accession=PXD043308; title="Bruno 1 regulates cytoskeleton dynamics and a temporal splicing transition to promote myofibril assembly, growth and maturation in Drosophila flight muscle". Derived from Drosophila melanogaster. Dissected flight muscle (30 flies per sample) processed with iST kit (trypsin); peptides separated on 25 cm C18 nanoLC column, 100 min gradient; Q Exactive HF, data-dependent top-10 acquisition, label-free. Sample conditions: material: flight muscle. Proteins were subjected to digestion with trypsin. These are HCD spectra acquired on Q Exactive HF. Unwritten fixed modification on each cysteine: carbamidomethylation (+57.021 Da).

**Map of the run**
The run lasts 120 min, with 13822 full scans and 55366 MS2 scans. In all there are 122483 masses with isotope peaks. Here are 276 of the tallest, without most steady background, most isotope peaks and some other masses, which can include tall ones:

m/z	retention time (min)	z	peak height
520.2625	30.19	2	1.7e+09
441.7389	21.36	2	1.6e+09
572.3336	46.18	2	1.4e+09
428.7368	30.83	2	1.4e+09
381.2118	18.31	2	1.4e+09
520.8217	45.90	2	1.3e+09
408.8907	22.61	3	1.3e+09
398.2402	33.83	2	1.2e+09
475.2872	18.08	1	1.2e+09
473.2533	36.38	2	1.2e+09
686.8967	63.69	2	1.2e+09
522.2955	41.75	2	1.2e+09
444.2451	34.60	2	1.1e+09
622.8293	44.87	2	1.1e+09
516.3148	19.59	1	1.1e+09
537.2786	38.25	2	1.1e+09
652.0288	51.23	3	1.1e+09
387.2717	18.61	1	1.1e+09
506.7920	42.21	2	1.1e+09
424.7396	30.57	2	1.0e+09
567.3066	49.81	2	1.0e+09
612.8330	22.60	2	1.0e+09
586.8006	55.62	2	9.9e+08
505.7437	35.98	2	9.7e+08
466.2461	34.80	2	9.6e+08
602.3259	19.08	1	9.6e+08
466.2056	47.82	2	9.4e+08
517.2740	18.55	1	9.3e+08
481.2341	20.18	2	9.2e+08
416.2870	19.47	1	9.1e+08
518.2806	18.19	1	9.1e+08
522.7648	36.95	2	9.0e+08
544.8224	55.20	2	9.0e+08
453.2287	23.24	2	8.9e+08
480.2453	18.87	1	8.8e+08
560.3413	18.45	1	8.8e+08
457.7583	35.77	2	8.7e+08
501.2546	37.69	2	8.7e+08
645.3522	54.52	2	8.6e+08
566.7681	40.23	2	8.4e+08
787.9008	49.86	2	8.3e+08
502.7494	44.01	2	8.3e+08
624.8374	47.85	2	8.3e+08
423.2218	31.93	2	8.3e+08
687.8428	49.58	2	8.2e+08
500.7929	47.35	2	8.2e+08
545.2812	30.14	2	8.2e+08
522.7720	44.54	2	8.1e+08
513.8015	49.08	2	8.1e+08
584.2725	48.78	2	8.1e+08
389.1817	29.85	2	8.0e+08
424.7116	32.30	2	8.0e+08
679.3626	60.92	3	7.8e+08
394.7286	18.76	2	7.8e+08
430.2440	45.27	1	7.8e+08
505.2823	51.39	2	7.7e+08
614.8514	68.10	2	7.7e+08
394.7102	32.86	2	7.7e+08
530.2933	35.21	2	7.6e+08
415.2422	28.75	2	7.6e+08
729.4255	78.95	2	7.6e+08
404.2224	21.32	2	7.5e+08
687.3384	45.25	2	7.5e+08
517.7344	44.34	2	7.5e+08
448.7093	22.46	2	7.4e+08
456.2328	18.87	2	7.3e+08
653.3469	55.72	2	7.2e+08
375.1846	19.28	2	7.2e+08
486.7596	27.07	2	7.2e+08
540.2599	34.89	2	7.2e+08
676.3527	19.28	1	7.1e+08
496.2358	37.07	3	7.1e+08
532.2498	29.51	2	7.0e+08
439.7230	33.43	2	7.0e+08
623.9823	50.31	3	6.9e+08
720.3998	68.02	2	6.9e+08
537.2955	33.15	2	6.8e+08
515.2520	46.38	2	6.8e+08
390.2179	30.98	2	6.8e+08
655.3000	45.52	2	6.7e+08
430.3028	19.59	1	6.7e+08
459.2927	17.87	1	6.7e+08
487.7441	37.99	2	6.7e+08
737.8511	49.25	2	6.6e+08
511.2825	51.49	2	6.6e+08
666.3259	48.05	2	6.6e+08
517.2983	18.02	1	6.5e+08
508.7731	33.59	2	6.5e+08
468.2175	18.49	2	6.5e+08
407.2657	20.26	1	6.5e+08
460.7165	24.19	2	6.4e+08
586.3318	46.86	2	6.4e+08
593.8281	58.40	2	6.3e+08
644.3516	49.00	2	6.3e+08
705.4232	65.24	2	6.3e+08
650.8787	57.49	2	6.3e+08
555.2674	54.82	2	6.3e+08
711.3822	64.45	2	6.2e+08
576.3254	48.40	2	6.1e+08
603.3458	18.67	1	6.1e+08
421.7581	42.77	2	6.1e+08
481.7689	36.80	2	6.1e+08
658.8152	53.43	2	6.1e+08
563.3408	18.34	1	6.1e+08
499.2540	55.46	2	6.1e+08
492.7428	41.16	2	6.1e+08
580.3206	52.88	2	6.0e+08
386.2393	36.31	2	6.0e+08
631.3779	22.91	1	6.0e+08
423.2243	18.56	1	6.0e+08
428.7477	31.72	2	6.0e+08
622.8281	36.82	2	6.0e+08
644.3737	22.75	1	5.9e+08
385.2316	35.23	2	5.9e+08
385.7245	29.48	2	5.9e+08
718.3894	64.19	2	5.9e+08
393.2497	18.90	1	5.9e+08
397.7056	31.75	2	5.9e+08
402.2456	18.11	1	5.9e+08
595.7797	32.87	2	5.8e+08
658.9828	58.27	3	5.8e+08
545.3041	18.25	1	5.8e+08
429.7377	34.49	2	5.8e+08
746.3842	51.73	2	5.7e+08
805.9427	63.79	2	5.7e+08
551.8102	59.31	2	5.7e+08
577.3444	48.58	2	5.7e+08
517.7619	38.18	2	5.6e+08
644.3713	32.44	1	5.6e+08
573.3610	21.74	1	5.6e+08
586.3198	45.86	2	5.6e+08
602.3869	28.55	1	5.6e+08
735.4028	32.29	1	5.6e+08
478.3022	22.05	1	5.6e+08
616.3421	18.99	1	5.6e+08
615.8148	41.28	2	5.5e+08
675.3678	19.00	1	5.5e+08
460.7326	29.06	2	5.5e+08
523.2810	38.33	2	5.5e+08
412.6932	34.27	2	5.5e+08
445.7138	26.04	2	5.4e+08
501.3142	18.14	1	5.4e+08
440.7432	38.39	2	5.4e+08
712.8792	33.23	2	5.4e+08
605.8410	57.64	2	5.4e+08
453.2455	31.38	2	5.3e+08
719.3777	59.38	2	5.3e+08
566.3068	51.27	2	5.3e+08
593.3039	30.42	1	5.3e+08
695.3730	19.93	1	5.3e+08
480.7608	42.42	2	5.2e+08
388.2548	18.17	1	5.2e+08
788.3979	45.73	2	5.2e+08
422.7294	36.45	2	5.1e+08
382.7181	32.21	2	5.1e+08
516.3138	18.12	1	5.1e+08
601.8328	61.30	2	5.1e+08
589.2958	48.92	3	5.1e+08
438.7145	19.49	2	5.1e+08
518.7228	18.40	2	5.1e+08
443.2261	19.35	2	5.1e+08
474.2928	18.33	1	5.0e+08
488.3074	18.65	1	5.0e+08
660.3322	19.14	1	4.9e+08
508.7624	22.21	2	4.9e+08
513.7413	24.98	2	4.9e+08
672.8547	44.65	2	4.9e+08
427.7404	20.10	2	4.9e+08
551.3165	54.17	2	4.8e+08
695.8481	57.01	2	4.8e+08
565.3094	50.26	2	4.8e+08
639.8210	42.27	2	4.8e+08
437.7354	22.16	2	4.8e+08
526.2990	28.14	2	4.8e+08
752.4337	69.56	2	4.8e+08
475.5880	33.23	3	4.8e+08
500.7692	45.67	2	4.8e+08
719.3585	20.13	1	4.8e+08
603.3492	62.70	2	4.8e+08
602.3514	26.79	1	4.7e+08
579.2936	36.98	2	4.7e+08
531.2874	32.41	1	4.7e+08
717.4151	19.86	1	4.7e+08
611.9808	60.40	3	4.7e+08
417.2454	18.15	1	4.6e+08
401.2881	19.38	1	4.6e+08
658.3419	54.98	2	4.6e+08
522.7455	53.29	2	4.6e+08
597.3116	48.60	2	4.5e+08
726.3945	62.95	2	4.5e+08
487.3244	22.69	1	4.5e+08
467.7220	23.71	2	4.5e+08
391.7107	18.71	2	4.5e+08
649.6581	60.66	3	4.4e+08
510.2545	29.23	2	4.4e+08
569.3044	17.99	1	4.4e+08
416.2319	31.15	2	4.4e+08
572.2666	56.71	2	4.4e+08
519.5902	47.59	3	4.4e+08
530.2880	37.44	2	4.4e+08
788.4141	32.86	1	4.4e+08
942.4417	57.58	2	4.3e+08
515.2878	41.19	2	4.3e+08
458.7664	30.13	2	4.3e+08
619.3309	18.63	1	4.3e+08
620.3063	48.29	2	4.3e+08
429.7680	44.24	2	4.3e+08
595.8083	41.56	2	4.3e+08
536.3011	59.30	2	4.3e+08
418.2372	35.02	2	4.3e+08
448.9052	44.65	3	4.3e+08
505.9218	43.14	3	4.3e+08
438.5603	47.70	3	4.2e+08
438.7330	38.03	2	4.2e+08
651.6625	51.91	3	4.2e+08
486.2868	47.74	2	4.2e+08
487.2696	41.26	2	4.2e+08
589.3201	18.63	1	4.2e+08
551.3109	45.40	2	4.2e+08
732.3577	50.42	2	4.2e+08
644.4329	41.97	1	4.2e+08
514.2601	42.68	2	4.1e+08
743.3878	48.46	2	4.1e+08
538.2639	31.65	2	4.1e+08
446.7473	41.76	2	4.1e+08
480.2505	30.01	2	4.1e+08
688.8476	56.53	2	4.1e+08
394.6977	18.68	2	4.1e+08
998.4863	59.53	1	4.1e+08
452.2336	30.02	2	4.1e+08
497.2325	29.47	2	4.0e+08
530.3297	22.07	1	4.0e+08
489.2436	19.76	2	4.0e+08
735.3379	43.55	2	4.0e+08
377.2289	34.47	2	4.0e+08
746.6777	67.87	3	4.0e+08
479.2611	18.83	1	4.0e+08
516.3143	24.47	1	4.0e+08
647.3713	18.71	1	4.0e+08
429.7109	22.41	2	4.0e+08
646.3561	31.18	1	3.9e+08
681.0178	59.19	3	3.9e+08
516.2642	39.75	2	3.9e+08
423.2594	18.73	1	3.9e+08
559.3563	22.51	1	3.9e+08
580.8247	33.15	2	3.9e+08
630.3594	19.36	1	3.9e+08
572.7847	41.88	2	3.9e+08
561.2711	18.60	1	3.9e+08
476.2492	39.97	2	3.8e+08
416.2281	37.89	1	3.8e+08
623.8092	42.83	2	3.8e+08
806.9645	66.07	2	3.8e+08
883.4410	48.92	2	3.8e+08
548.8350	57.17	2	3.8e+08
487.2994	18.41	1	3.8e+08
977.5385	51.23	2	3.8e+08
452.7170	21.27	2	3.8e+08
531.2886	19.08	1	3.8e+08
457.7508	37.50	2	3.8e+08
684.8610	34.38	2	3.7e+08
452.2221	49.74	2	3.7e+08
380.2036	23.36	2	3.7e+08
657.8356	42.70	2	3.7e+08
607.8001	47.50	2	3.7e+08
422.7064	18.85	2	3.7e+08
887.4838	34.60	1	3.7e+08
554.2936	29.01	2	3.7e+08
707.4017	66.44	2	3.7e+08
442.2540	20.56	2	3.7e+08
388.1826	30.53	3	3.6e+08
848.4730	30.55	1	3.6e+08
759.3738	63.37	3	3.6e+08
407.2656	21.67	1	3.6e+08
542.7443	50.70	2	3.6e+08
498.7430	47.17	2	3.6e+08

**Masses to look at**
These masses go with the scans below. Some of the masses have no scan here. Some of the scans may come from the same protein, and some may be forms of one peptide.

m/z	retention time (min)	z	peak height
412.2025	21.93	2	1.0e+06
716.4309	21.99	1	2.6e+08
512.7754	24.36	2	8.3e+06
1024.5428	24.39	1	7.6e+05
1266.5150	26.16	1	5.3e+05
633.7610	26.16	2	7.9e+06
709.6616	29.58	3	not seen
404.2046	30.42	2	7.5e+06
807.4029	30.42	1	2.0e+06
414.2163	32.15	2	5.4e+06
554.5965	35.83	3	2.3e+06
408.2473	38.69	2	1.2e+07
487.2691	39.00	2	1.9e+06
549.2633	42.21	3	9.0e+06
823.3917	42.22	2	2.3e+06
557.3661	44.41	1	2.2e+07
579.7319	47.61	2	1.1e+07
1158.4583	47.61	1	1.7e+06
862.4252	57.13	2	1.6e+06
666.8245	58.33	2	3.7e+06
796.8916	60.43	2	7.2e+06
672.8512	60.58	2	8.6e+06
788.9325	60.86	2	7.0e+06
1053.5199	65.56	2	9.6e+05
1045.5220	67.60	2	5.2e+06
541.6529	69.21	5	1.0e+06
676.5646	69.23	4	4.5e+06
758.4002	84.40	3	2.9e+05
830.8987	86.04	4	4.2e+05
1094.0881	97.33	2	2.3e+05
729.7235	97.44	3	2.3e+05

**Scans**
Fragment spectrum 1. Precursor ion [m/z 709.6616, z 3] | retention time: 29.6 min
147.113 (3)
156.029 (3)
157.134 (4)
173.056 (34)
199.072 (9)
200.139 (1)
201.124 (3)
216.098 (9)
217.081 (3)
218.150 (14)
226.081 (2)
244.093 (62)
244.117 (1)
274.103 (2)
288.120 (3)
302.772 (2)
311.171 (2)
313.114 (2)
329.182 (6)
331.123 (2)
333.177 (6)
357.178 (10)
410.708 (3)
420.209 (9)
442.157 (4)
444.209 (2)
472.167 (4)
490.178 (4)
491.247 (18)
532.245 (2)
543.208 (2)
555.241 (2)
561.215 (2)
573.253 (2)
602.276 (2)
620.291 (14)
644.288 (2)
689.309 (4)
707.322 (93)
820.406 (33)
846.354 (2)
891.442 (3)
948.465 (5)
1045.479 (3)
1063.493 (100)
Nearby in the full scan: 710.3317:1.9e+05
Peak identities: none made
Peptide call: unidentified

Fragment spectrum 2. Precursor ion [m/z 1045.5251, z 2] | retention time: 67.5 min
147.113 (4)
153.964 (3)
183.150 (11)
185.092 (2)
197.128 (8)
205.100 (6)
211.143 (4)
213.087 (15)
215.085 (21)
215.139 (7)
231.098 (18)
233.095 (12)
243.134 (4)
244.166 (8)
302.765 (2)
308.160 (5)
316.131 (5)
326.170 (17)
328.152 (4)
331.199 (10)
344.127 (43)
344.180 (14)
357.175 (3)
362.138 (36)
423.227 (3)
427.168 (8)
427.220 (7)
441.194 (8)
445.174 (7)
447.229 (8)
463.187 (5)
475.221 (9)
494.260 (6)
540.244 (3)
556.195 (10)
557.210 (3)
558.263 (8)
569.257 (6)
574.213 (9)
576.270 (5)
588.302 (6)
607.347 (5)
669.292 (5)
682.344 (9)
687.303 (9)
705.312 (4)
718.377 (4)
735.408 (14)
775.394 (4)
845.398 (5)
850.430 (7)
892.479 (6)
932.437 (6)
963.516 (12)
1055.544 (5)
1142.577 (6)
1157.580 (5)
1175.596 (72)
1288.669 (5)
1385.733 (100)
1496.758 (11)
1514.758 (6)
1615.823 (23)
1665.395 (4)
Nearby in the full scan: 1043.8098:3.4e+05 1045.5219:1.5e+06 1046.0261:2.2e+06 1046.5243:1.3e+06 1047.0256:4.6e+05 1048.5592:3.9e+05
Peak identities:
147.113 y1+
244.166 y2+
331.199 y3+
494.260 y4+
607.347 y5+
735.408 y6+
850.430 y7+
963.516 y8+
1175.596 y10+
588.302 y10++
1288.669 y11+
1385.733 y12+
1615.823 y14+
233.095 b2+
362.138 b3+
475.221 b4+
576.270 b5+
705.312 b6+
718.377 y6-NH3+
1157.580 y10-H2O+
1496.758 y13-H2O+
215.085 b2-H2O+
344.127 b3-H2O+
558.263 b5-H2O+
687.303 b6-H2O+
205.100 a2+
447.229 a4+
183.150 internal-PI-CO
185.092 internal-SP
197.128 internal-IT-H2O
211.143 internal-PI
213.087 internal-PD
215.139 internal-IT
231.098 internal-TE
243.134 internal-EI
326.170 internal-IPD
328.152 internal-TEP
344.180 internal-TEI
357.175 internal-IDQ
423.227 internal-PIPD
569.257 internal-PDIDQ
682.344 internal-PDIDQL
Peptide call: MTEITEPIPDIDQLYSPK
How sure: 99%
Next best: none found
Protein: a variant or close relative of Ryanodine receptor (RyR, Q24498)

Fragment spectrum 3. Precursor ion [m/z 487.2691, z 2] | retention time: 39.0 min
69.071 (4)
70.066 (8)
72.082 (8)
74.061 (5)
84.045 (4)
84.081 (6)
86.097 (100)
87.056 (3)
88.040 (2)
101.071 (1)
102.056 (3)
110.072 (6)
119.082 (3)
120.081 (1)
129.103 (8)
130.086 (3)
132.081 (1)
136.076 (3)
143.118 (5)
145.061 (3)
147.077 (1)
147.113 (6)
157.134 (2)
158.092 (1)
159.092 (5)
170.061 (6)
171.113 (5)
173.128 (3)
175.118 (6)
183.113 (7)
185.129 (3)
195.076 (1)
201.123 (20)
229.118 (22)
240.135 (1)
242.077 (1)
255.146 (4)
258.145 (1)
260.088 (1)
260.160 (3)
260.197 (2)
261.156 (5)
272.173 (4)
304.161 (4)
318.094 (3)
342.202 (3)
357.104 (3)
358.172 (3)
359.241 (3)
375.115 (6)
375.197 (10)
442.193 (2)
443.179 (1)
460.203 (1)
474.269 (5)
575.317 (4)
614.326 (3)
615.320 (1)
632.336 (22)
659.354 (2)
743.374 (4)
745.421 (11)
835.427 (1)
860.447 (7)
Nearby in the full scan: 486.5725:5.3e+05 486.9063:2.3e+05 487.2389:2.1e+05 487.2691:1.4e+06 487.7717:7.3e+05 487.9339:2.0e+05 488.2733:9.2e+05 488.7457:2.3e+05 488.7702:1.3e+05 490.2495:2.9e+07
Peak identities: none made
Peptide call: not identified

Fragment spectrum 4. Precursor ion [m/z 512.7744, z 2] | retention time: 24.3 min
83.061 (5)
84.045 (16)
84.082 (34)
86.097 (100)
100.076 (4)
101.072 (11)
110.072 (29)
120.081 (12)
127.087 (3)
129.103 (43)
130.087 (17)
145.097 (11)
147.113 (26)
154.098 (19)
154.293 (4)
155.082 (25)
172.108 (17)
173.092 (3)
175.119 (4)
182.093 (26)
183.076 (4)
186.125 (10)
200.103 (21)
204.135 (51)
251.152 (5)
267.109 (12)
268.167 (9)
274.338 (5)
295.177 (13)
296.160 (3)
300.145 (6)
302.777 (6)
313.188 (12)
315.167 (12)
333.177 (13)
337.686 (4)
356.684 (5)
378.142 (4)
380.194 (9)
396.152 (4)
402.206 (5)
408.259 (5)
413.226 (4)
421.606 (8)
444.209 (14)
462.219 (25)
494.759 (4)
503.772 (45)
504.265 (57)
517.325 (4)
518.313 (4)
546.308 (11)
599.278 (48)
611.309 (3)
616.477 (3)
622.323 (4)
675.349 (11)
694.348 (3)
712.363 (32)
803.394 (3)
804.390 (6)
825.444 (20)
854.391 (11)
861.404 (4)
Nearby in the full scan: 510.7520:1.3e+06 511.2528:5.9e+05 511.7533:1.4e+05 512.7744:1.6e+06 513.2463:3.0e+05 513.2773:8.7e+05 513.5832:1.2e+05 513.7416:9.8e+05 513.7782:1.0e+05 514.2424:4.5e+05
Peak identities:
147.113 y1+
204.135 y2+
333.177 y3+
462.219 y4+
599.278 y5+
300.145 y5++
712.363 y6+
356.684 y6++
825.444 y7+
413.226 y7++
200.103 b2+
313.188 b3+
129.103 y1-H2O+
130.087 y1-NH3+
186.125 y2-H2O+
315.167 y3-H2O+
444.209 y4-H2O+
694.348 y6-H2O+
182.093 b2-H2O+
183.076 b2-NH3+
295.177 b3-H2O+
296.160 b3-NH3+
408.259 b4-H2O+
546.308 b5-NH3+
675.349 b6-NH3+
337.686 b6-H2O++
804.390 b7-NH3+
402.206 b7-H2O++
861.404 b8-NH3+
101.072 a1+
172.108 a2+
503.772 prec-H2O++
504.265 prec-NH3++
251.152 internal-LH
267.109 internal-HE
378.142 internal-HEE-H2O
380.194 internal-LHE
396.152 internal-HEE
84.045 E-H2O immonium
84.082 K-NH3 immonium
86.097 L/I immonium
110.072 H immonium
Peptide call: QAILHEEGK
How sure: 99%
Next best: none found
Protein: Ryanodine receptor (RyR, Q24498)

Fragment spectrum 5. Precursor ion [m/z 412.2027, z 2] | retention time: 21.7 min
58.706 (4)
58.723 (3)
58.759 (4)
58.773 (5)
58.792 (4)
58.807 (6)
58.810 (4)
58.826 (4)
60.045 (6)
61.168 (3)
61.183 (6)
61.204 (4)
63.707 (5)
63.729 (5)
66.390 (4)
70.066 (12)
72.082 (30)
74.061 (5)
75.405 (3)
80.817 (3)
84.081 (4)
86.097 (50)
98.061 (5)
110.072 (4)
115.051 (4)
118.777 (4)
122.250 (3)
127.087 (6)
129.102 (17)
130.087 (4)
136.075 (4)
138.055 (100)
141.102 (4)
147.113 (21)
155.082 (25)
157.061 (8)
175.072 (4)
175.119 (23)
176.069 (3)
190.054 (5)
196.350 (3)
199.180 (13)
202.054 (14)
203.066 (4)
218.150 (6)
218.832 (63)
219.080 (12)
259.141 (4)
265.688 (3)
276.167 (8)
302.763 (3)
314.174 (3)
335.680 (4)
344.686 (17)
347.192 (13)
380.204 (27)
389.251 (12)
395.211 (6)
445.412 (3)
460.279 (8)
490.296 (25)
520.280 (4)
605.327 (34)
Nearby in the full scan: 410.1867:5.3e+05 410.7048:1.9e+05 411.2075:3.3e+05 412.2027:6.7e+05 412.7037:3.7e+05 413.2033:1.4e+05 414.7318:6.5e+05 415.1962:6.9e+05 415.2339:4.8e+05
Peak identities:
175.119 y1+
276.167 y2+
389.251 y3+
490.296 y4+
605.327 y5+
219.080 b2+
259.141 y2-NH3+
155.082 b2-CH4SO+
380.204 prec-CH4SO++
74.061 T immonium
86.097 L/I immonium
Peptide call: AM[Oxidation]DTLTR
How sure: 99%
Next best: none found
Protein: EG:63B12.11 protein (EG:63B12.11, O97419)

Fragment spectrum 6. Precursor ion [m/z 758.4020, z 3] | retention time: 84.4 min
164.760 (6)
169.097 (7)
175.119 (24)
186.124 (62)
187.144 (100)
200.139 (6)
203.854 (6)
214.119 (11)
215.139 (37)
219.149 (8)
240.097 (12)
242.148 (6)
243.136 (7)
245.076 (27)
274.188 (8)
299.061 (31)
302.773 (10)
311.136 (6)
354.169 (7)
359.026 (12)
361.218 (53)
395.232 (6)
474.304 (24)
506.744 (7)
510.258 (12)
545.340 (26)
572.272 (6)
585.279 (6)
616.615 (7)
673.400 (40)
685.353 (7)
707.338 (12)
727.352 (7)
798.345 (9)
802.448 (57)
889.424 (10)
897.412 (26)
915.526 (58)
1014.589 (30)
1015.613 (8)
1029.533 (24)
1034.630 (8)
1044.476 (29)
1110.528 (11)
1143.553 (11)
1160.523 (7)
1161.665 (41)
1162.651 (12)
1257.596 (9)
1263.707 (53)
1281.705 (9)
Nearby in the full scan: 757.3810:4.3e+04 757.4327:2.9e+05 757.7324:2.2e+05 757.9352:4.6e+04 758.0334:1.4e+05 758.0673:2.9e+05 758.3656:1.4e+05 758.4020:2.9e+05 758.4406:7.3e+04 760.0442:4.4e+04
Peak identities:
175.119 y1+
274.188 y2+
361.218 y3+
474.304 y4+
545.340 y5+
673.400 y6+
802.448 y7+
915.526 y8+
1014.589 y9+
1161.665 y10+
1029.533 y18++
214.119 b2+
1110.528 b10+
1257.596 b11+
186.124 a2+
215.139 internal-IE-CO
243.136 internal-IE
510.258 internal-PPDLS
Peptide call: NVPPDLSQCVFVIEQALSVR isolated at M+2
How sure: 99%
Next best: none found
Protein: Ryanodine receptor (RyR, Q24498)

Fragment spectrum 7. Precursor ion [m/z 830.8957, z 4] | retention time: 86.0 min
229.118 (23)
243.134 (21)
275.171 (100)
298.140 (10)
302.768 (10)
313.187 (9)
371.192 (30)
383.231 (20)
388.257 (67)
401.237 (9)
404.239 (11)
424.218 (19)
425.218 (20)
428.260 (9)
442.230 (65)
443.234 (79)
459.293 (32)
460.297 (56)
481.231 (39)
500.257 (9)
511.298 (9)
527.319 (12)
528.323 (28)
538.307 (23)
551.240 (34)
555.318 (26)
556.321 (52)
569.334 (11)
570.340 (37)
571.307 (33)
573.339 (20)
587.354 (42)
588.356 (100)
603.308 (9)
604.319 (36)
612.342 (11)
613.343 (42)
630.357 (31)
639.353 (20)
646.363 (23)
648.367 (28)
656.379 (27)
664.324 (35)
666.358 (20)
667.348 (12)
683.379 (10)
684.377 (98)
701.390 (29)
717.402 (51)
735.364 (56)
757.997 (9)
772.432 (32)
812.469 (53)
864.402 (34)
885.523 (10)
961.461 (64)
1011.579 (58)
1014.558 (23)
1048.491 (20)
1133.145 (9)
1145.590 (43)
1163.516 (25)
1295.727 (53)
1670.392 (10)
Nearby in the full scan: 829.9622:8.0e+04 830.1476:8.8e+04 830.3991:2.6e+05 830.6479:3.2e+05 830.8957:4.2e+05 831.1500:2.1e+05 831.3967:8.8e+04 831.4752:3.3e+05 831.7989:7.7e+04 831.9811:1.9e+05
Peak identities:
551.240 y4+
664.324 y5+
735.364 y6+
864.402 y7+
961.461 y8+
481.231 y8++
1048.491 y9+
1163.516 y10+
Peptide call: LGSQASSEGSGMLDVLHCVLIDSPEALNMMR isolated at M+3
How sure: 45%
Next best: LGSQ[Deamidated]ASSEGSGMLDVLHCVLIDSPEALNMMR isolated at M+2 (prob. 15%)
Deamidation and a 13C precursor both add about 1 Da.
Protein: Ryanodine receptor (RyR, Q24498), if the peptide is right

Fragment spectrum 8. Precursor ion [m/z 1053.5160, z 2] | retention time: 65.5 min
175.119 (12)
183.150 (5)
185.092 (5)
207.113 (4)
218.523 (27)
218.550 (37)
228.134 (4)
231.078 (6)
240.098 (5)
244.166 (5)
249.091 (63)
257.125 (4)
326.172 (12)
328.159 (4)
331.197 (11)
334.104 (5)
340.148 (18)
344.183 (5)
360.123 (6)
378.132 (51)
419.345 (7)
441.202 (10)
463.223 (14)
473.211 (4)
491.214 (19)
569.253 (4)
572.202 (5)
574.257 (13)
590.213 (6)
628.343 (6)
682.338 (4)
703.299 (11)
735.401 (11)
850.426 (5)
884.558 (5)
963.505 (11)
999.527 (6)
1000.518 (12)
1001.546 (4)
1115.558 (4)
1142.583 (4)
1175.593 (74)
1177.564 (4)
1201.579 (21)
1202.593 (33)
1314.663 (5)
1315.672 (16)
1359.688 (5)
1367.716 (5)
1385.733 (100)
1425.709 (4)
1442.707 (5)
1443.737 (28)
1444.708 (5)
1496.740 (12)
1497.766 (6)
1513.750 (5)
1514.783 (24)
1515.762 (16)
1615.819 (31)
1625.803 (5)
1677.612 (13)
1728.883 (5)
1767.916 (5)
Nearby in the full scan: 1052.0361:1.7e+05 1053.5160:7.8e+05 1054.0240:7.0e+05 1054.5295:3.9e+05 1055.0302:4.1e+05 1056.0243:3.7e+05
Compared with scan 2, this peptide measures about 15.98 Da heavier. Shared peaks include scan 2's y2+, y3+, y6+, y7+, y8+, y10+, y12+ and y14+. Moved by the same mass: that scan's b4+ to 491.214.
Peak identities:
244.166 y2+
331.197 y3+
735.401 y6+
850.426 y7+
963.505 y8+
1175.593 y10+
1385.733 y12+
1514.783 y13+
1615.819 y14+
1728.883 y15+
249.091 b2+
378.132 b3+
491.214 b4+
1367.716 y12-H2O+
1496.740 y13-H2O+
1497.766 y13-NH3+
185.092 b2-CH4SO+
231.078 b2-H2O+
360.123 b3-H2O+
473.211 b4-H2O+
574.257 b5-H2O+
703.299 b6-H2O+
463.223 a4+
326.172 internal-IPD
344.183 internal-TEI
569.253 internal-PDIDQ
682.338 internal-PDIDQL
Peptide call: M[Oxidation]TEITEPIPDIDQLYSPK
How sure: 99%
Next best: none found
Protein: a variant or close relative of Ryanodine receptor (RyR, Q24498)

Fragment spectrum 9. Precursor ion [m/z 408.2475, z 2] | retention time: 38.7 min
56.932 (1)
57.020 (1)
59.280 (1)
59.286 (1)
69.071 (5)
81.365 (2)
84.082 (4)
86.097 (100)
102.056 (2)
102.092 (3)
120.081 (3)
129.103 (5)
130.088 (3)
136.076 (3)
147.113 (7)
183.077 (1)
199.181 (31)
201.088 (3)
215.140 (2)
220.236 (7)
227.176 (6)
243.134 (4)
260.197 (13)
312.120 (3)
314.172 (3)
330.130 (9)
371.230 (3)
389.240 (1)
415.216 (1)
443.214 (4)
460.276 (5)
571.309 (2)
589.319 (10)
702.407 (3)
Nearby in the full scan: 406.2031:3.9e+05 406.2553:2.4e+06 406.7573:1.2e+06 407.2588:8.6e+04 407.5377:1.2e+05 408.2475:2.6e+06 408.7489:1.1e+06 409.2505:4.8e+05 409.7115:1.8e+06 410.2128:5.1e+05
Peak identities:
147.113 y1+
260.197 y2+
389.240 y3+
589.319 y5+
702.407 y6+
227.176 b2+
129.103 y1-H2O+
130.088 y1-NH3+
371.230 y3-H2O+
571.309 y5-H2O+
199.181 a2+
183.077 internal-AE-H2O
201.088 internal-AE
215.140 internal-EI-CO
243.134 internal-EI
312.120 internal-AEE-H2O
314.172 internal-IAE
330.130 internal-AEE
443.214 internal-IAEE
84.082 K-NH3 immonium
86.097 L/I immonium
102.056 E immonium
Peptide call: LIAEEIK
How sure: 50%
Next best: LLAEELK (prob. 50%)
Leucine and isoleucine cannot be told apart here.
Protein: AT13091p (rngo, Q9VXF9)

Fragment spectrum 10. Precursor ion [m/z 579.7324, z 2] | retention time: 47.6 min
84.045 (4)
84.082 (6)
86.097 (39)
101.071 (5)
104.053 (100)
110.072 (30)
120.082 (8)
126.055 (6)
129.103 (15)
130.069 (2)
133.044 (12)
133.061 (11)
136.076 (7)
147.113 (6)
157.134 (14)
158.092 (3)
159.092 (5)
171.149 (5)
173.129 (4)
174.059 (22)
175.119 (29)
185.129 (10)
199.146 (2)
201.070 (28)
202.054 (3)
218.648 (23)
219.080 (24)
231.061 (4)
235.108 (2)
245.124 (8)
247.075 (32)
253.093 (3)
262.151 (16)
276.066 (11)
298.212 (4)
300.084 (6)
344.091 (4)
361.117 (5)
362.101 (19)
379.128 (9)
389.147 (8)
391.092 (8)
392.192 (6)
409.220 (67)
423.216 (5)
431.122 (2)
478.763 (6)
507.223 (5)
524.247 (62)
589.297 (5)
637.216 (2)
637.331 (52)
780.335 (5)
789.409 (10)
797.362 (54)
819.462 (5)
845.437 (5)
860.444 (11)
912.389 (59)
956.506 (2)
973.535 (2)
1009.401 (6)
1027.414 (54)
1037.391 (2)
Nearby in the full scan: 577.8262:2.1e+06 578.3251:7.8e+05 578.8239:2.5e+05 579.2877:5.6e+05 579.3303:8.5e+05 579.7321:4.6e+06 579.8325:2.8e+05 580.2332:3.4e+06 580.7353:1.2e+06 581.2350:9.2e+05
Peak identities:
175.119 y1+
262.151 y2+
409.220 y3+
524.247 y4+
637.331 y5+
797.362 y6+
912.389 y7+
1027.414 y8+
247.075 b2+
362.101 b3+
158.092 y1-NH3+
245.124 y2-NH3+
392.192 y3-NH3+
507.223 y4-NH3+
780.335 y6-NH3+
1009.401 y8-H2O+
344.091 b3-H2O+
219.080 a2+
231.061 internal-DD
235.108 internal-FS
276.066 internal-DC
389.147 internal-DCL
391.092 internal-DDC
86.097 L/I immonium
104.053 M immonium
120.082 F immonium
133.044 C(cam) immonium
Peptide call: MDDCLDFSR
How sure: 99%
Next best: none found
Protein: Ryanodine receptor (RyR, Q24498)

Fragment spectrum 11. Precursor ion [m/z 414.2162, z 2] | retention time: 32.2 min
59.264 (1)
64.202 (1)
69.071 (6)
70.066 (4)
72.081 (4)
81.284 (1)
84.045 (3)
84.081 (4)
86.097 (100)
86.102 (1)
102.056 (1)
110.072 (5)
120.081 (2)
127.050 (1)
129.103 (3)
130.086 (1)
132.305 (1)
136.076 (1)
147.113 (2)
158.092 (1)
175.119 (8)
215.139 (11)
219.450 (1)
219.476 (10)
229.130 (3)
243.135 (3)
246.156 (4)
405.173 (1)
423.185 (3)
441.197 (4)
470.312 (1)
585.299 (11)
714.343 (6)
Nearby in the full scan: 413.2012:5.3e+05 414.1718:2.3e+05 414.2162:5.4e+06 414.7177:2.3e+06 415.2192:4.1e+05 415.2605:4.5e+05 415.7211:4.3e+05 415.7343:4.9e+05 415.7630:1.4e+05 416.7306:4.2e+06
Peak identities: none made
Peptide call: none found

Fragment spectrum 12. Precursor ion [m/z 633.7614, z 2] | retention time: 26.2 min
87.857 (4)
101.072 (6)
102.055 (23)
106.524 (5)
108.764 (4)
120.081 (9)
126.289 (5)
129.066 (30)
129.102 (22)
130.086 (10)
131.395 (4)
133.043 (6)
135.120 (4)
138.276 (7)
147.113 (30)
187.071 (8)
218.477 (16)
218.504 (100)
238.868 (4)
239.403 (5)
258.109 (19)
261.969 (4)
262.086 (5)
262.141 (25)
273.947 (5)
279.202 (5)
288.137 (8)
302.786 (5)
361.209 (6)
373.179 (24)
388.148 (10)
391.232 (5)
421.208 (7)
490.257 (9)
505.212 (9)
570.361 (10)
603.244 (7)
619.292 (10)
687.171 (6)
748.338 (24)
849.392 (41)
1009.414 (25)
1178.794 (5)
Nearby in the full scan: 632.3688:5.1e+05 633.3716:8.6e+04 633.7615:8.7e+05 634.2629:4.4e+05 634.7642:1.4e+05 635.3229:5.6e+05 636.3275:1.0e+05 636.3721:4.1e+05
Peak identities:
147.113 y1+
262.141 y2+
361.209 y3+
490.257 y4+
619.292 y5+
748.338 y6+
849.392 y7+
1009.414 y8+
505.212 y8++
129.066 b2+
258.109 b3+
129.102 y1-H2O+
130.086 y1-NH3+
101.072 a2+
187.071 internal-GE
262.086 internal-CT
102.055 E immonium
133.043 C(cam) immonium
Peptide call: AGECTEEEVDK
How sure: 99%
Next best: none found
Protein: Small ribosomal subunit protein uS13 (RpS18, P41094)

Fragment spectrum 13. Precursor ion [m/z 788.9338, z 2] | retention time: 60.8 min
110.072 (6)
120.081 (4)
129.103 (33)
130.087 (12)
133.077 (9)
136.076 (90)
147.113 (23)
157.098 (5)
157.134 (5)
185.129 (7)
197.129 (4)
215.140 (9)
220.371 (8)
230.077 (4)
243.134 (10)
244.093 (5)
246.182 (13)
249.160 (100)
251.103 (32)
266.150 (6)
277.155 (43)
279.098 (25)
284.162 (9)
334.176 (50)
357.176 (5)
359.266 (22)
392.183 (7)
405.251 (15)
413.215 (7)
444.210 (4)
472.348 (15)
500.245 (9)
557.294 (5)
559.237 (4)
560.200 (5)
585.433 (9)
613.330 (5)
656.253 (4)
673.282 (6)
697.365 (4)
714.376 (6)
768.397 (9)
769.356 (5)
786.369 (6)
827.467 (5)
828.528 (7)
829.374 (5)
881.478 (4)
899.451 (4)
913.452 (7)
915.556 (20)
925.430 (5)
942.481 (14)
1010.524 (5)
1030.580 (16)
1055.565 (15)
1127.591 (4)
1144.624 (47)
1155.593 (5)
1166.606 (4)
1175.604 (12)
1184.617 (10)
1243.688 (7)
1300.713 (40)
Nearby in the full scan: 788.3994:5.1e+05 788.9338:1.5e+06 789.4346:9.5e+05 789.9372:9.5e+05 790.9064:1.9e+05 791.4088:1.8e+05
Peak identities:
147.113 y1+
246.182 y2+
359.266 y3+
472.348 y4+
585.433 y5+
915.556 y8+
1030.580 y9+
1144.624 y10+
1243.688 y11+
1300.713 y12+
277.155 b2+
334.176 b3+
129.103 y1-H2O+
130.087 y1-NH3+
1127.591 y10-NH3+
249.160 a2+
157.098 internal-GV
215.140 internal-EL-CO
230.077 internal-ND
243.134 internal-EL
244.093 internal-NE
357.176 internal-NEL
444.210 internal-SNEL
136.076 Y immonium
Peptide call: YLGVNDSNELILVK
How sure: 99%
Next best: none found
Protein: Ryanodine receptor (RyR, Q24498)
Probable co-eluting peptide: DYLELDLTLSHEK (2+), giving b2+ 279.098, b3+ 392.183, y3+ 413.215, y4+ 500.245, y5+ 613.330, y6+ 714.376, y7+ 827.467, y10+ 1184.617

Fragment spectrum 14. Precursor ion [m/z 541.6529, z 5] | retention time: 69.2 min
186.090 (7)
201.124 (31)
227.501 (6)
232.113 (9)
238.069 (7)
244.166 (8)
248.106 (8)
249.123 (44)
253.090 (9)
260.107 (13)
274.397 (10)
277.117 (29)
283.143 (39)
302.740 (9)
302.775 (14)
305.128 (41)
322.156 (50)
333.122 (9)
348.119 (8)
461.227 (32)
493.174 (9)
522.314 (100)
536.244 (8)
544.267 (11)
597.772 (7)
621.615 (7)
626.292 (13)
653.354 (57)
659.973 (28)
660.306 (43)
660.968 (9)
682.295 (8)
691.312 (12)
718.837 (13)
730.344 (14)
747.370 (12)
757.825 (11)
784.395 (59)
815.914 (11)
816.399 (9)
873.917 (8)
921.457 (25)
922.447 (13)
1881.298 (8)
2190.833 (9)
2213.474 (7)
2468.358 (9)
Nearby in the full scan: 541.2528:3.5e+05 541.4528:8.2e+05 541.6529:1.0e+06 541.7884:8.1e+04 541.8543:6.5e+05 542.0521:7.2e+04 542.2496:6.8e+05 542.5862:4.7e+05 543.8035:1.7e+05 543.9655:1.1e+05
Peak identities:
522.314 y4+
653.354 y5+
784.395 y6+
921.457 y7+
461.227 y7++
747.370 y12++
544.267 y13+++
626.292 y15+++
659.973 y16+++
322.156 a2+
201.124 internal-VT
249.123 internal-FE-CO
277.117 internal-FE
348.119 internal-TMD
660.306 y16+++ 13C
Peptide call: WYFEVTMDHIEQTTHMMPHLR isolated at M+2
How sure: 90%
Next best: none found
Protein: Ryanodine receptor (RyR, Q24498)

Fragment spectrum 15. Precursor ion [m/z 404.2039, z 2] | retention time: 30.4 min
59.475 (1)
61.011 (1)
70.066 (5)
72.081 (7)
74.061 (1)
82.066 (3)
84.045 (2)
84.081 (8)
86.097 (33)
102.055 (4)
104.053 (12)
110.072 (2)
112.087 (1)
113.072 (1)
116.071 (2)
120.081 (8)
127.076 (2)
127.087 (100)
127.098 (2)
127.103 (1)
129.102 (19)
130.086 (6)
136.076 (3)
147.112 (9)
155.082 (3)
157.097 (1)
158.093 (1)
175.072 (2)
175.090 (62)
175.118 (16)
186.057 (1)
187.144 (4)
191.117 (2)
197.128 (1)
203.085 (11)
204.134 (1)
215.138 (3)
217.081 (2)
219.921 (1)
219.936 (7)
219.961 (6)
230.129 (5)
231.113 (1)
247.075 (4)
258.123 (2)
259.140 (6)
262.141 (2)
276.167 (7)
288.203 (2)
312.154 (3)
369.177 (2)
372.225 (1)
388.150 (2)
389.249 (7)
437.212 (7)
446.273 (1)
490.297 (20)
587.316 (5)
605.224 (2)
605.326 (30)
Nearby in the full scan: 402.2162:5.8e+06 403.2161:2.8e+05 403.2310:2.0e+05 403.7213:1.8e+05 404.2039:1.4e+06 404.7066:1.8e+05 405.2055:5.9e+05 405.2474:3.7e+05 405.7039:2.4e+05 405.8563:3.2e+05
Relative to scan 5, this peptide measures about 16.00 Da lighter. Recurring here: that scan's y1+, y2+, y3+, y4+ and y5+. Moved by the same mass: scan 5's b2+ to 203.085.
Peak identities:
175.118 y1+
276.167 y2+
389.249 y3+
490.297 y4+
605.326 y5+
203.085 b2+
158.093 y1-NH3+
259.140 y2-NH3+
372.225 y3-NH3+
587.316 y5-H2O+
175.090 a2+
187.144 internal-TL-CO
197.128 internal-TL-H2O
215.138 internal-TL
217.081 internal-DT
247.075 internal-MD
74.061 T immonium
86.097 L/I immonium
104.053 M immonium
112.087 R-NH3 immonium
Peptide call: AMDTLTR
How sure: 99%
Next best: none found
Protein: EG:63B12.11 protein (EG:63B12.11, O97419)

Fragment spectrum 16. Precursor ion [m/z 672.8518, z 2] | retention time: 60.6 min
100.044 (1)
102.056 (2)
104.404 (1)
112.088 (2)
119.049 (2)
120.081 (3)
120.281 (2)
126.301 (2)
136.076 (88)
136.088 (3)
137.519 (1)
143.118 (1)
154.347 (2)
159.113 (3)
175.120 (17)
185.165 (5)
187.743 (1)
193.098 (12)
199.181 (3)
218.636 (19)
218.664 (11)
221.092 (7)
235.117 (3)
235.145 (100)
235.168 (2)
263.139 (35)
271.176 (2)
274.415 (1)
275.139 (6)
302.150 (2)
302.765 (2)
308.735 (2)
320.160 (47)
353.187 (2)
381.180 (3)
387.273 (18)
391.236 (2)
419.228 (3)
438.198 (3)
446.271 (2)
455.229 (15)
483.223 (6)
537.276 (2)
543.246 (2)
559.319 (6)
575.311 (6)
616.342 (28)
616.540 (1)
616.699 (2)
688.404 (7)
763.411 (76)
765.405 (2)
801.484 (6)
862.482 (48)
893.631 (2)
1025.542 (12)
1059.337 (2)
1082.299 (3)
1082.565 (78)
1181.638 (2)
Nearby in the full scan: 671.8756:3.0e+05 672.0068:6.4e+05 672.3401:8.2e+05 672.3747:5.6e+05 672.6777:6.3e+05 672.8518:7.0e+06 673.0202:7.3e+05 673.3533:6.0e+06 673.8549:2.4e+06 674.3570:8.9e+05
Peak identities:
175.120 y1+
387.273 y3+
559.319 y5+
616.342 y6+
763.411 y7+
862.482 y8+
1025.542 y9+
1082.565 y10+
1181.638 y11+
263.139 b2+
320.160 b3+
483.223 b4+
271.176 y2-NH3+
302.150 b3-H2O+
235.145 a2+
455.229 a4+
193.098 internal-GY-CO
221.092 internal-GY
419.228 internal-VGYV
112.088 R-NH3 immonium
120.081 F immonium
136.076 Y immonium
Peptide call: YVGYVFGGDVLR
How sure: 99%
Next best: none found
Protein: Ryanodine receptor (RyR, Q24498)

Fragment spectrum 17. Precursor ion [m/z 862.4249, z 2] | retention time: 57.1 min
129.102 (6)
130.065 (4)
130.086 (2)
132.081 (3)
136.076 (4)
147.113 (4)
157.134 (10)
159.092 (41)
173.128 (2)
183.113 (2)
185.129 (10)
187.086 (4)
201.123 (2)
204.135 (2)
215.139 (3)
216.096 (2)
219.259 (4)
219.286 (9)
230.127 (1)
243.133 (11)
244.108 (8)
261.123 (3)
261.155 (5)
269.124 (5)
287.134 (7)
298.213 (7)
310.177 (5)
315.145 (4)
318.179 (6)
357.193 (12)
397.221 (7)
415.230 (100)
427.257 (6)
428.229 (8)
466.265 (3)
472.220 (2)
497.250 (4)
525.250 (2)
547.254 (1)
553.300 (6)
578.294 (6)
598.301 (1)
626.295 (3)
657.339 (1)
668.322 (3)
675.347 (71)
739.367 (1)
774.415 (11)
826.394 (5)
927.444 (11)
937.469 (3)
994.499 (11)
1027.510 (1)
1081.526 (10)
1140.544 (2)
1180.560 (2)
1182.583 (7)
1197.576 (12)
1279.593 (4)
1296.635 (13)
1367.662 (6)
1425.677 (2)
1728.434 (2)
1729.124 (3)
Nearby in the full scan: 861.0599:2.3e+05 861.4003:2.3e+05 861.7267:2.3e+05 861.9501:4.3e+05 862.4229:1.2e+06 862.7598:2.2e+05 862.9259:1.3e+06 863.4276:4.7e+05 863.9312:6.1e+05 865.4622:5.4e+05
Peak identities:
147.113 y1+
204.135 y2+
261.155 y3+
318.179 y4+
415.230 y5+
578.294 y6+
675.347 y7+
774.415 y8+
937.469 y9+
994.499 y10+
1081.526 y11+
1182.583 y12+
1296.635 y13+
1367.662 y14+
357.193 b3+
428.229 b4+
129.102 y1-H2O+
130.086 y1-NH3+
1279.593 y13-NH3+
525.250 b5-NH3+
626.295 b6-NH3+
216.096 internal-NT
244.108 internal-GW
261.123 internal-PY
269.124 internal-PGGG
287.134 internal-ANT
315.145 internal-GWA
472.220 internal-PYPGG
136.076 Y immonium
159.092 W immonium
Peptide call: IGWANTSGYVPYPGGGK
How sure: 99%
Next best: none found
Protein: Ryanodine receptor (RyR, Q24498)
Probable co-eluting peptide: AILEVGNVTSADSGVYK (2+), giving b2+ 185.129, b3+ 298.213, y2+ 310.177, b4+ 427.257, y4+ 466.265, y5+ 553.300, y6+ 668.322, y7+ 739.367, y8+ 826.394, y9+ 927.444, y12+ 1197.576

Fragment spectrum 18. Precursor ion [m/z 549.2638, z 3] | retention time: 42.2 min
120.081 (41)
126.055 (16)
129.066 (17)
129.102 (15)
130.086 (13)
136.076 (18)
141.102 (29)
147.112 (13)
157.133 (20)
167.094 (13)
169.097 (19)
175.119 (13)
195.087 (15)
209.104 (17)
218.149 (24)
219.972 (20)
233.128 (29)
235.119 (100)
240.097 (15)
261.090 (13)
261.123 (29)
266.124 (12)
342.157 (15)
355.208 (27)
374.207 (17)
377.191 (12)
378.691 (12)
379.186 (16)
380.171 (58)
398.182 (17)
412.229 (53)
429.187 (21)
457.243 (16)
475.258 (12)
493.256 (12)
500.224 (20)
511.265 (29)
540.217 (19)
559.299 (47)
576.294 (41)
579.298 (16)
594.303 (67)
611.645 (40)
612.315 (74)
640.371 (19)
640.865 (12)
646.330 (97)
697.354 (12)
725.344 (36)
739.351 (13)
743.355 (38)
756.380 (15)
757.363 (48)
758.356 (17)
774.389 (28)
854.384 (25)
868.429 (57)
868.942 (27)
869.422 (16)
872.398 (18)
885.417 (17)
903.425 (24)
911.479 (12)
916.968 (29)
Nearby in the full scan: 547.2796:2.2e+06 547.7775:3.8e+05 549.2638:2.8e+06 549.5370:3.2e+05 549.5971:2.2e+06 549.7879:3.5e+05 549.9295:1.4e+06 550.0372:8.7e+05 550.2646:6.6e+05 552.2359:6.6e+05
Peak identities:
147.112 y1+
218.149 y2+
355.208 y3+
412.229 y4+
559.299 y5+
646.330 y6+
774.389 y7+
903.425 y8+
235.119 b2+
398.182 b3+
511.265 b4+
612.315 b5+
743.355 b6+
872.398 b7+
129.102 y1-H2O+
130.086 y1-NH3+
756.380 y7-H2O+
757.363 y7-NH3+
378.691 y7-H2O++
379.186 y7-NH3++
885.417 y8-H2O+
380.171 b3-H2O+
493.256 b4-H2O+
594.303 b5-H2O+
725.344 b6-H2O+
854.384 b7-H2O+
167.094 internal-GH-CO
195.087 internal-GH
209.104 internal-HA
233.128 internal-PY-CO
261.090 internal-ME
261.123 internal-PY
266.124 internal-GHA
342.157 internal-FGH
374.207 internal-PYL
429.187 internal-SFGH
120.081 F immonium
136.076 Y immonium
Peptide call: HPYLTMEQSFGHAK
How sure: 99%
Next best: none found
Protein: EG:63B12.11 protein (EG:63B12.11, O97419)

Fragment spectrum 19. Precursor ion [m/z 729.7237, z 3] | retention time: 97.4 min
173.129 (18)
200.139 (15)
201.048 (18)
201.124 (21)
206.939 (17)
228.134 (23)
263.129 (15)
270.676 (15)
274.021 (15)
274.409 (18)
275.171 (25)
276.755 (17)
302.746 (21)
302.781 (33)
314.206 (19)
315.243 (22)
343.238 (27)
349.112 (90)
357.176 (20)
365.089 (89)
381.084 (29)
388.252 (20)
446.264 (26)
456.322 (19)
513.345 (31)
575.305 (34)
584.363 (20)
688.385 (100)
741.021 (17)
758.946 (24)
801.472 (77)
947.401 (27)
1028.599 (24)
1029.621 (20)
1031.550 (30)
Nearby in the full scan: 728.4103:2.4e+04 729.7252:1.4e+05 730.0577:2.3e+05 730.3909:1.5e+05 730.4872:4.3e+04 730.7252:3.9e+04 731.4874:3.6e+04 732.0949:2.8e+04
Peak identities:
446.264 y4+
575.305 y5+
688.385 y6+
801.472 y7+
1028.599 y9+
357.176 b3+
947.401 b8+
Peptide call: QDLFQEEGVLNLILEAIDK
How sure: 90%
Next best: none found
Protein: Ryanodine receptor (RyR, Q24498)

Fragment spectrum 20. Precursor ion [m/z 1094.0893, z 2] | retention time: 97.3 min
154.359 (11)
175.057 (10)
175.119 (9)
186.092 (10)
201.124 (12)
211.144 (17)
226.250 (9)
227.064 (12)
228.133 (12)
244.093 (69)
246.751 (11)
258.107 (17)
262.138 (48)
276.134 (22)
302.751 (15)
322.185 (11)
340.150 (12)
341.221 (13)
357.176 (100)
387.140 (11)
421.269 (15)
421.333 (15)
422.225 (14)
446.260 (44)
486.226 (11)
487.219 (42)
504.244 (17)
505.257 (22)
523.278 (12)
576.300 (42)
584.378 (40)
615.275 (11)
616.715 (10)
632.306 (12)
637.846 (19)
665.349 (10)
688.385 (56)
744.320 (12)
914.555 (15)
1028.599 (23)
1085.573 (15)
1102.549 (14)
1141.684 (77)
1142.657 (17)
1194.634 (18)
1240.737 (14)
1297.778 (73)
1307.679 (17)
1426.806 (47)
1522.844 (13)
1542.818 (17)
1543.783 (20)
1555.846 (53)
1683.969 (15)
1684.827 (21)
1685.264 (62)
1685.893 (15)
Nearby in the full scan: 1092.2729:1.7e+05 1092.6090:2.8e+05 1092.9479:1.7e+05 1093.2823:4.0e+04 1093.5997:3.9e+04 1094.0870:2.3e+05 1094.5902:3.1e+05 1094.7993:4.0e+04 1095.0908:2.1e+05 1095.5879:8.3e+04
Same neutral mass as scan 19, at another charge and at about the same time. Recurring here: that scan's b3+, y4+, y6+ and y9+.
Peak identities:
262.138 y2+
446.260 y4+
688.385 y6+
914.555 y8+
1028.599 y9+
1141.684 y10+
1240.737 y11+
1297.778 y12+
1426.806 y13+
1555.846 y14+
244.093 b2+
357.176 b3+
504.244 b4+
632.306 b5+
227.064 b2-NH3+
340.150 b3-NH3+
486.226 b4-H2O+
487.219 b4-NH3+
615.275 b5-NH3+
744.320 b6-NH3+
1085.573 prec-NH3++
228.133 internal-LN
258.107 internal-QE
276.134 internal-FQ
341.221 internal-LNL
Peptide call: QDLFQEEGVLNLILEAIDK
How sure: 90%
Next best: none found
Protein: Ryanodine receptor (RyR, Q24498)

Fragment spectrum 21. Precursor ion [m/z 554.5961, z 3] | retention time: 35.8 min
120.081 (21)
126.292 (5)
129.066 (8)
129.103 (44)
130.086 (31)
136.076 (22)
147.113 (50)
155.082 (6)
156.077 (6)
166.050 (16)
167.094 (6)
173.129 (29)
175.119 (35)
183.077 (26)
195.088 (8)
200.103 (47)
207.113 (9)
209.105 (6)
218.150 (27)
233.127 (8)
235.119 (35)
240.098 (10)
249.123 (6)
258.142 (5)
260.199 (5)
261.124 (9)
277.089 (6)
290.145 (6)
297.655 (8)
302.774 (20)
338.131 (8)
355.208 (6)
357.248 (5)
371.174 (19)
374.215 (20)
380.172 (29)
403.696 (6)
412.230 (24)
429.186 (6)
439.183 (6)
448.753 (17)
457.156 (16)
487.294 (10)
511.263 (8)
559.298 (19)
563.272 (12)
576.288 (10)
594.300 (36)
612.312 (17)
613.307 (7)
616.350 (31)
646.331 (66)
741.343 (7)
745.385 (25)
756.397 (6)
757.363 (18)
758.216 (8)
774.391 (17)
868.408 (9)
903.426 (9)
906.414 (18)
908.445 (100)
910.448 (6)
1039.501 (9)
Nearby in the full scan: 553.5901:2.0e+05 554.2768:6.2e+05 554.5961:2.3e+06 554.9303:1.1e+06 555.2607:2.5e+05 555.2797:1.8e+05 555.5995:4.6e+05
Against scan 18, the neutral mass is about 16.00 Da heavier. Shared peaks include scan 18's y1+, y2+, y3+, y4+, y5+, y6+, y7+ and y8+.
Peak identities:
147.113 y1+
218.150 y2+
355.208 y3+
412.230 y4+
559.298 y5+
646.331 y6+
774.391 y7+
903.426 y8+
235.119 b2+
511.263 b4+
612.312 b5+
380.172 b6++
129.103 y1-H2O+
130.086 y1-NH3+
757.363 y7-NH3+
594.300 b5-H2O+
297.655 b5-H2O++
741.343 b6-H2O+
371.174 b6-H2O++
167.094 internal-GH-CO
195.088 internal-GH
209.105 internal-HA
233.127 internal-PY-CO
261.124 internal-PY
429.186 internal-SFGH
120.081 F immonium
136.076 Y immonium
Peptide call: HPYLTM[Oxidation]EQSFGHAK
How sure: 99%
Next best: none found
Protein: EG:63B12.11 protein (EG:63B12.11, O97419)
Probable co-eluting peptide: AQYEEIAQR (2+), giving y1+ 175.119, b2+ 200.103, y3+ 374.215, y4+ 487.294, y6+ 745.385, y7+ 908.445

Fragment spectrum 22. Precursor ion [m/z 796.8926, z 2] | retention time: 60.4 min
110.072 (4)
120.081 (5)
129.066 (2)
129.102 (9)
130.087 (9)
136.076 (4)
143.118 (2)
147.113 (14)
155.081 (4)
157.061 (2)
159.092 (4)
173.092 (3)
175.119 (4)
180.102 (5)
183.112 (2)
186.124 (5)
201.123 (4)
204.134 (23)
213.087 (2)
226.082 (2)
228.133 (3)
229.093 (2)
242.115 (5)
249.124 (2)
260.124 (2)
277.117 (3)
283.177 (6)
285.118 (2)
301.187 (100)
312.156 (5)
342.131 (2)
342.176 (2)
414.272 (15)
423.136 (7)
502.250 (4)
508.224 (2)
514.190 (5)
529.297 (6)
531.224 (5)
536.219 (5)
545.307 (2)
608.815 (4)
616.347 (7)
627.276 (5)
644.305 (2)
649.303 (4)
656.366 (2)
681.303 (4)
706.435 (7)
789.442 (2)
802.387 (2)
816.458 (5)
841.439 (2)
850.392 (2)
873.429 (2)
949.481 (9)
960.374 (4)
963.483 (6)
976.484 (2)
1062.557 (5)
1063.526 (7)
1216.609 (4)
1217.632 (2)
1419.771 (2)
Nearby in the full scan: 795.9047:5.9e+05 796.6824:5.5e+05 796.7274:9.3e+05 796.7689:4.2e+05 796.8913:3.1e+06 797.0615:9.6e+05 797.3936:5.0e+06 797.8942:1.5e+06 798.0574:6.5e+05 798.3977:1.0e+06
Peak identities:
147.113 y1+
204.134 y2+
301.187 y3+
414.272 y4+
949.481 y8+
1062.557 y9+
644.305 b6+
129.102 y1-H2O+
130.087 y1-NH3+
186.124 y2-H2O+
283.177 y3-H2O+
157.061 b2-H2O+
285.118 b3-H2O+
514.190 b5-NH3+
627.276 b6-NH3+
155.081 internal-PG
228.133 internal-NI
229.093 internal-NN
342.176 internal-NNI
423.136 internal-CDF
536.219 internal-ICDF
120.081 F immonium
Peptide call: SSQNNICDFLLPGK
How sure: 99%
Next best: none found
Protein: Ryanodine receptor (RyR, Q24498)

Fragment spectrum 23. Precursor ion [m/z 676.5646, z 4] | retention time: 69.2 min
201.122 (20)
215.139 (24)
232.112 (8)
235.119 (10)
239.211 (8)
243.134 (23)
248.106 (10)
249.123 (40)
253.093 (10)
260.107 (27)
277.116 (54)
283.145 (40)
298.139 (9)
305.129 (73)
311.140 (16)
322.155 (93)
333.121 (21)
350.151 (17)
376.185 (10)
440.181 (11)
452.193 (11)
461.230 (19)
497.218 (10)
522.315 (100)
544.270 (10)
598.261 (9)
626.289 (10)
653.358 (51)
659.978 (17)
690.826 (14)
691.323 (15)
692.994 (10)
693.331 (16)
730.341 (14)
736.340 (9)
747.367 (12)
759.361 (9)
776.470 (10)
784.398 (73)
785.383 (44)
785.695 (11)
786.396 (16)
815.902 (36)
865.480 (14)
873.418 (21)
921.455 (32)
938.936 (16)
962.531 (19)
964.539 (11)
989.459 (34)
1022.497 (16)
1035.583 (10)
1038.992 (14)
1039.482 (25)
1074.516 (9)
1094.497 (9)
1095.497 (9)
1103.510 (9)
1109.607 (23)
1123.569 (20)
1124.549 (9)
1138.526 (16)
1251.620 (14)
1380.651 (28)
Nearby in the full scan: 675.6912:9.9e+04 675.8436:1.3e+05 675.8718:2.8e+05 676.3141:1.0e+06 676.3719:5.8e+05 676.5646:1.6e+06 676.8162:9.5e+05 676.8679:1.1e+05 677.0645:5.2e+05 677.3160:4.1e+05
Peak identities:
522.315 y4+
653.358 y5+
784.398 y6+
921.455 y7+
461.230 y7++
1022.497 y8+
1123.569 y9+
1251.620 y10+
1380.651 y11+
690.826 y11++
747.367 y12++
815.902 y13++
544.270 y13+++
873.418 y14++
938.936 y15++
626.289 y15+++
989.459 y16++
659.978 y16+++
1038.992 y17++
692.994 y17+++
1103.510 y18++
350.151 b2+
497.218 b3+
1094.497 y18-H2O++
322.155 a2+
201.122 internal-VT
215.139 internal-IE-CO
235.119 internal-PH
243.134 internal-IE
253.093 internal-DH
283.145 internal-YF-CO
311.140 internal-YF
376.185 internal-FEV
440.181 internal-YFE
691.323 y11++ 13C
693.331 y17+++ 13C
Peptide call: WYFEVTMDHIEQTTHMMPHLR isolated at M+1
How sure: 99%
Next best: none found
Protein: Ryanodine receptor (RyR, Q24498)

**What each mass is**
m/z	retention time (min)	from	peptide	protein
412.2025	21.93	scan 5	AM[Oxidation]DTLTR	EG:63B12.11
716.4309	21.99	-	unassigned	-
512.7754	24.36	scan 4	QAILHEEGK	RyR
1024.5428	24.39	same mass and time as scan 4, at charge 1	QAILHEEGK	RyR
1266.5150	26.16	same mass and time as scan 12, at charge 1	AGECTEEEVDK	RpS18
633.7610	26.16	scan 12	AGECTEEEVDK	RpS18
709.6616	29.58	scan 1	unassigned	-
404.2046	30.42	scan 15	AMDTLTR	EG:63B12.11
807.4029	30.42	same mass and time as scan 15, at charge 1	AMDTLTR	EG:63B12.11
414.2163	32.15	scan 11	unassigned	-
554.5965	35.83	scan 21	HPYLTM[Oxidation]EQSFGHAK	EG:63B12.11
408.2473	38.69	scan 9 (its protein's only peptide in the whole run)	LIAEEIK (I or L uncertain)	rngo (rests on one peptide)
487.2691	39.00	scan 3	unassigned	-
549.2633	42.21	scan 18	HPYLTMEQSFGHAK	EG:63B12.11
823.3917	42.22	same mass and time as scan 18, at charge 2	HPYLTMEQSFGHAK	EG:63B12.11
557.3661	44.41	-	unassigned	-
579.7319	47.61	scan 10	MDDCLDFSR	RyR
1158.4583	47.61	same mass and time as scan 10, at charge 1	MDDCLDFSR	RyR
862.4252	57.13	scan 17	IGWANTSGYVPYPGGGK	RyR
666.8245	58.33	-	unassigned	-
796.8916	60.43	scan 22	SSQNNICDFLLPGK	RyR
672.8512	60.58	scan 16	YVGYVFGGDVLR	RyR
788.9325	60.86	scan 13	YLGVNDSNELILVK	RyR
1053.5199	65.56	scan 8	M[Oxidation]TEITEPIPDIDQLYSPK	a variant or close relative of RyR
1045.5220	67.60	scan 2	MTEITEPIPDIDQLYSPK	a variant or close relative of RyR
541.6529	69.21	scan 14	WYFEVTMDHIEQTTHMMPHLR isolated at M+2	RyR
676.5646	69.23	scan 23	WYFEVTMDHIEQTTHMMPHLR isolated at M+1	RyR
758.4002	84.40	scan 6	NVPPDLSQCVFVIEQALSVR isolated at M+2	RyR
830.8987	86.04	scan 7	LGSQASSEGSGMLDVLHCVLIDSPEALNMMR isolated at M+3 (only a guess)	RyR, if the peptide is right
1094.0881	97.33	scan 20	QDLFQEEGVLNLILEAIDK	RyR
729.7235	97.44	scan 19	QDLFQEEGVLNLILEAIDK	RyR

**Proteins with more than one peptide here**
- Scans 2, 4, 6, 8, 10, 13, 14, 16, 17, 19, 20, 22 and 23: 10 peptides of Ryanodine receptor (RyR, Q24498) or of its close relatives. Scan 7 may belong here too.
- Scans 5, 15, 18 and 21: 2 peptides of EG:63B12.11 protein (EG:63B12.11, O97419). These scans cover residues 32-38 and 52-65 of its 106 residues.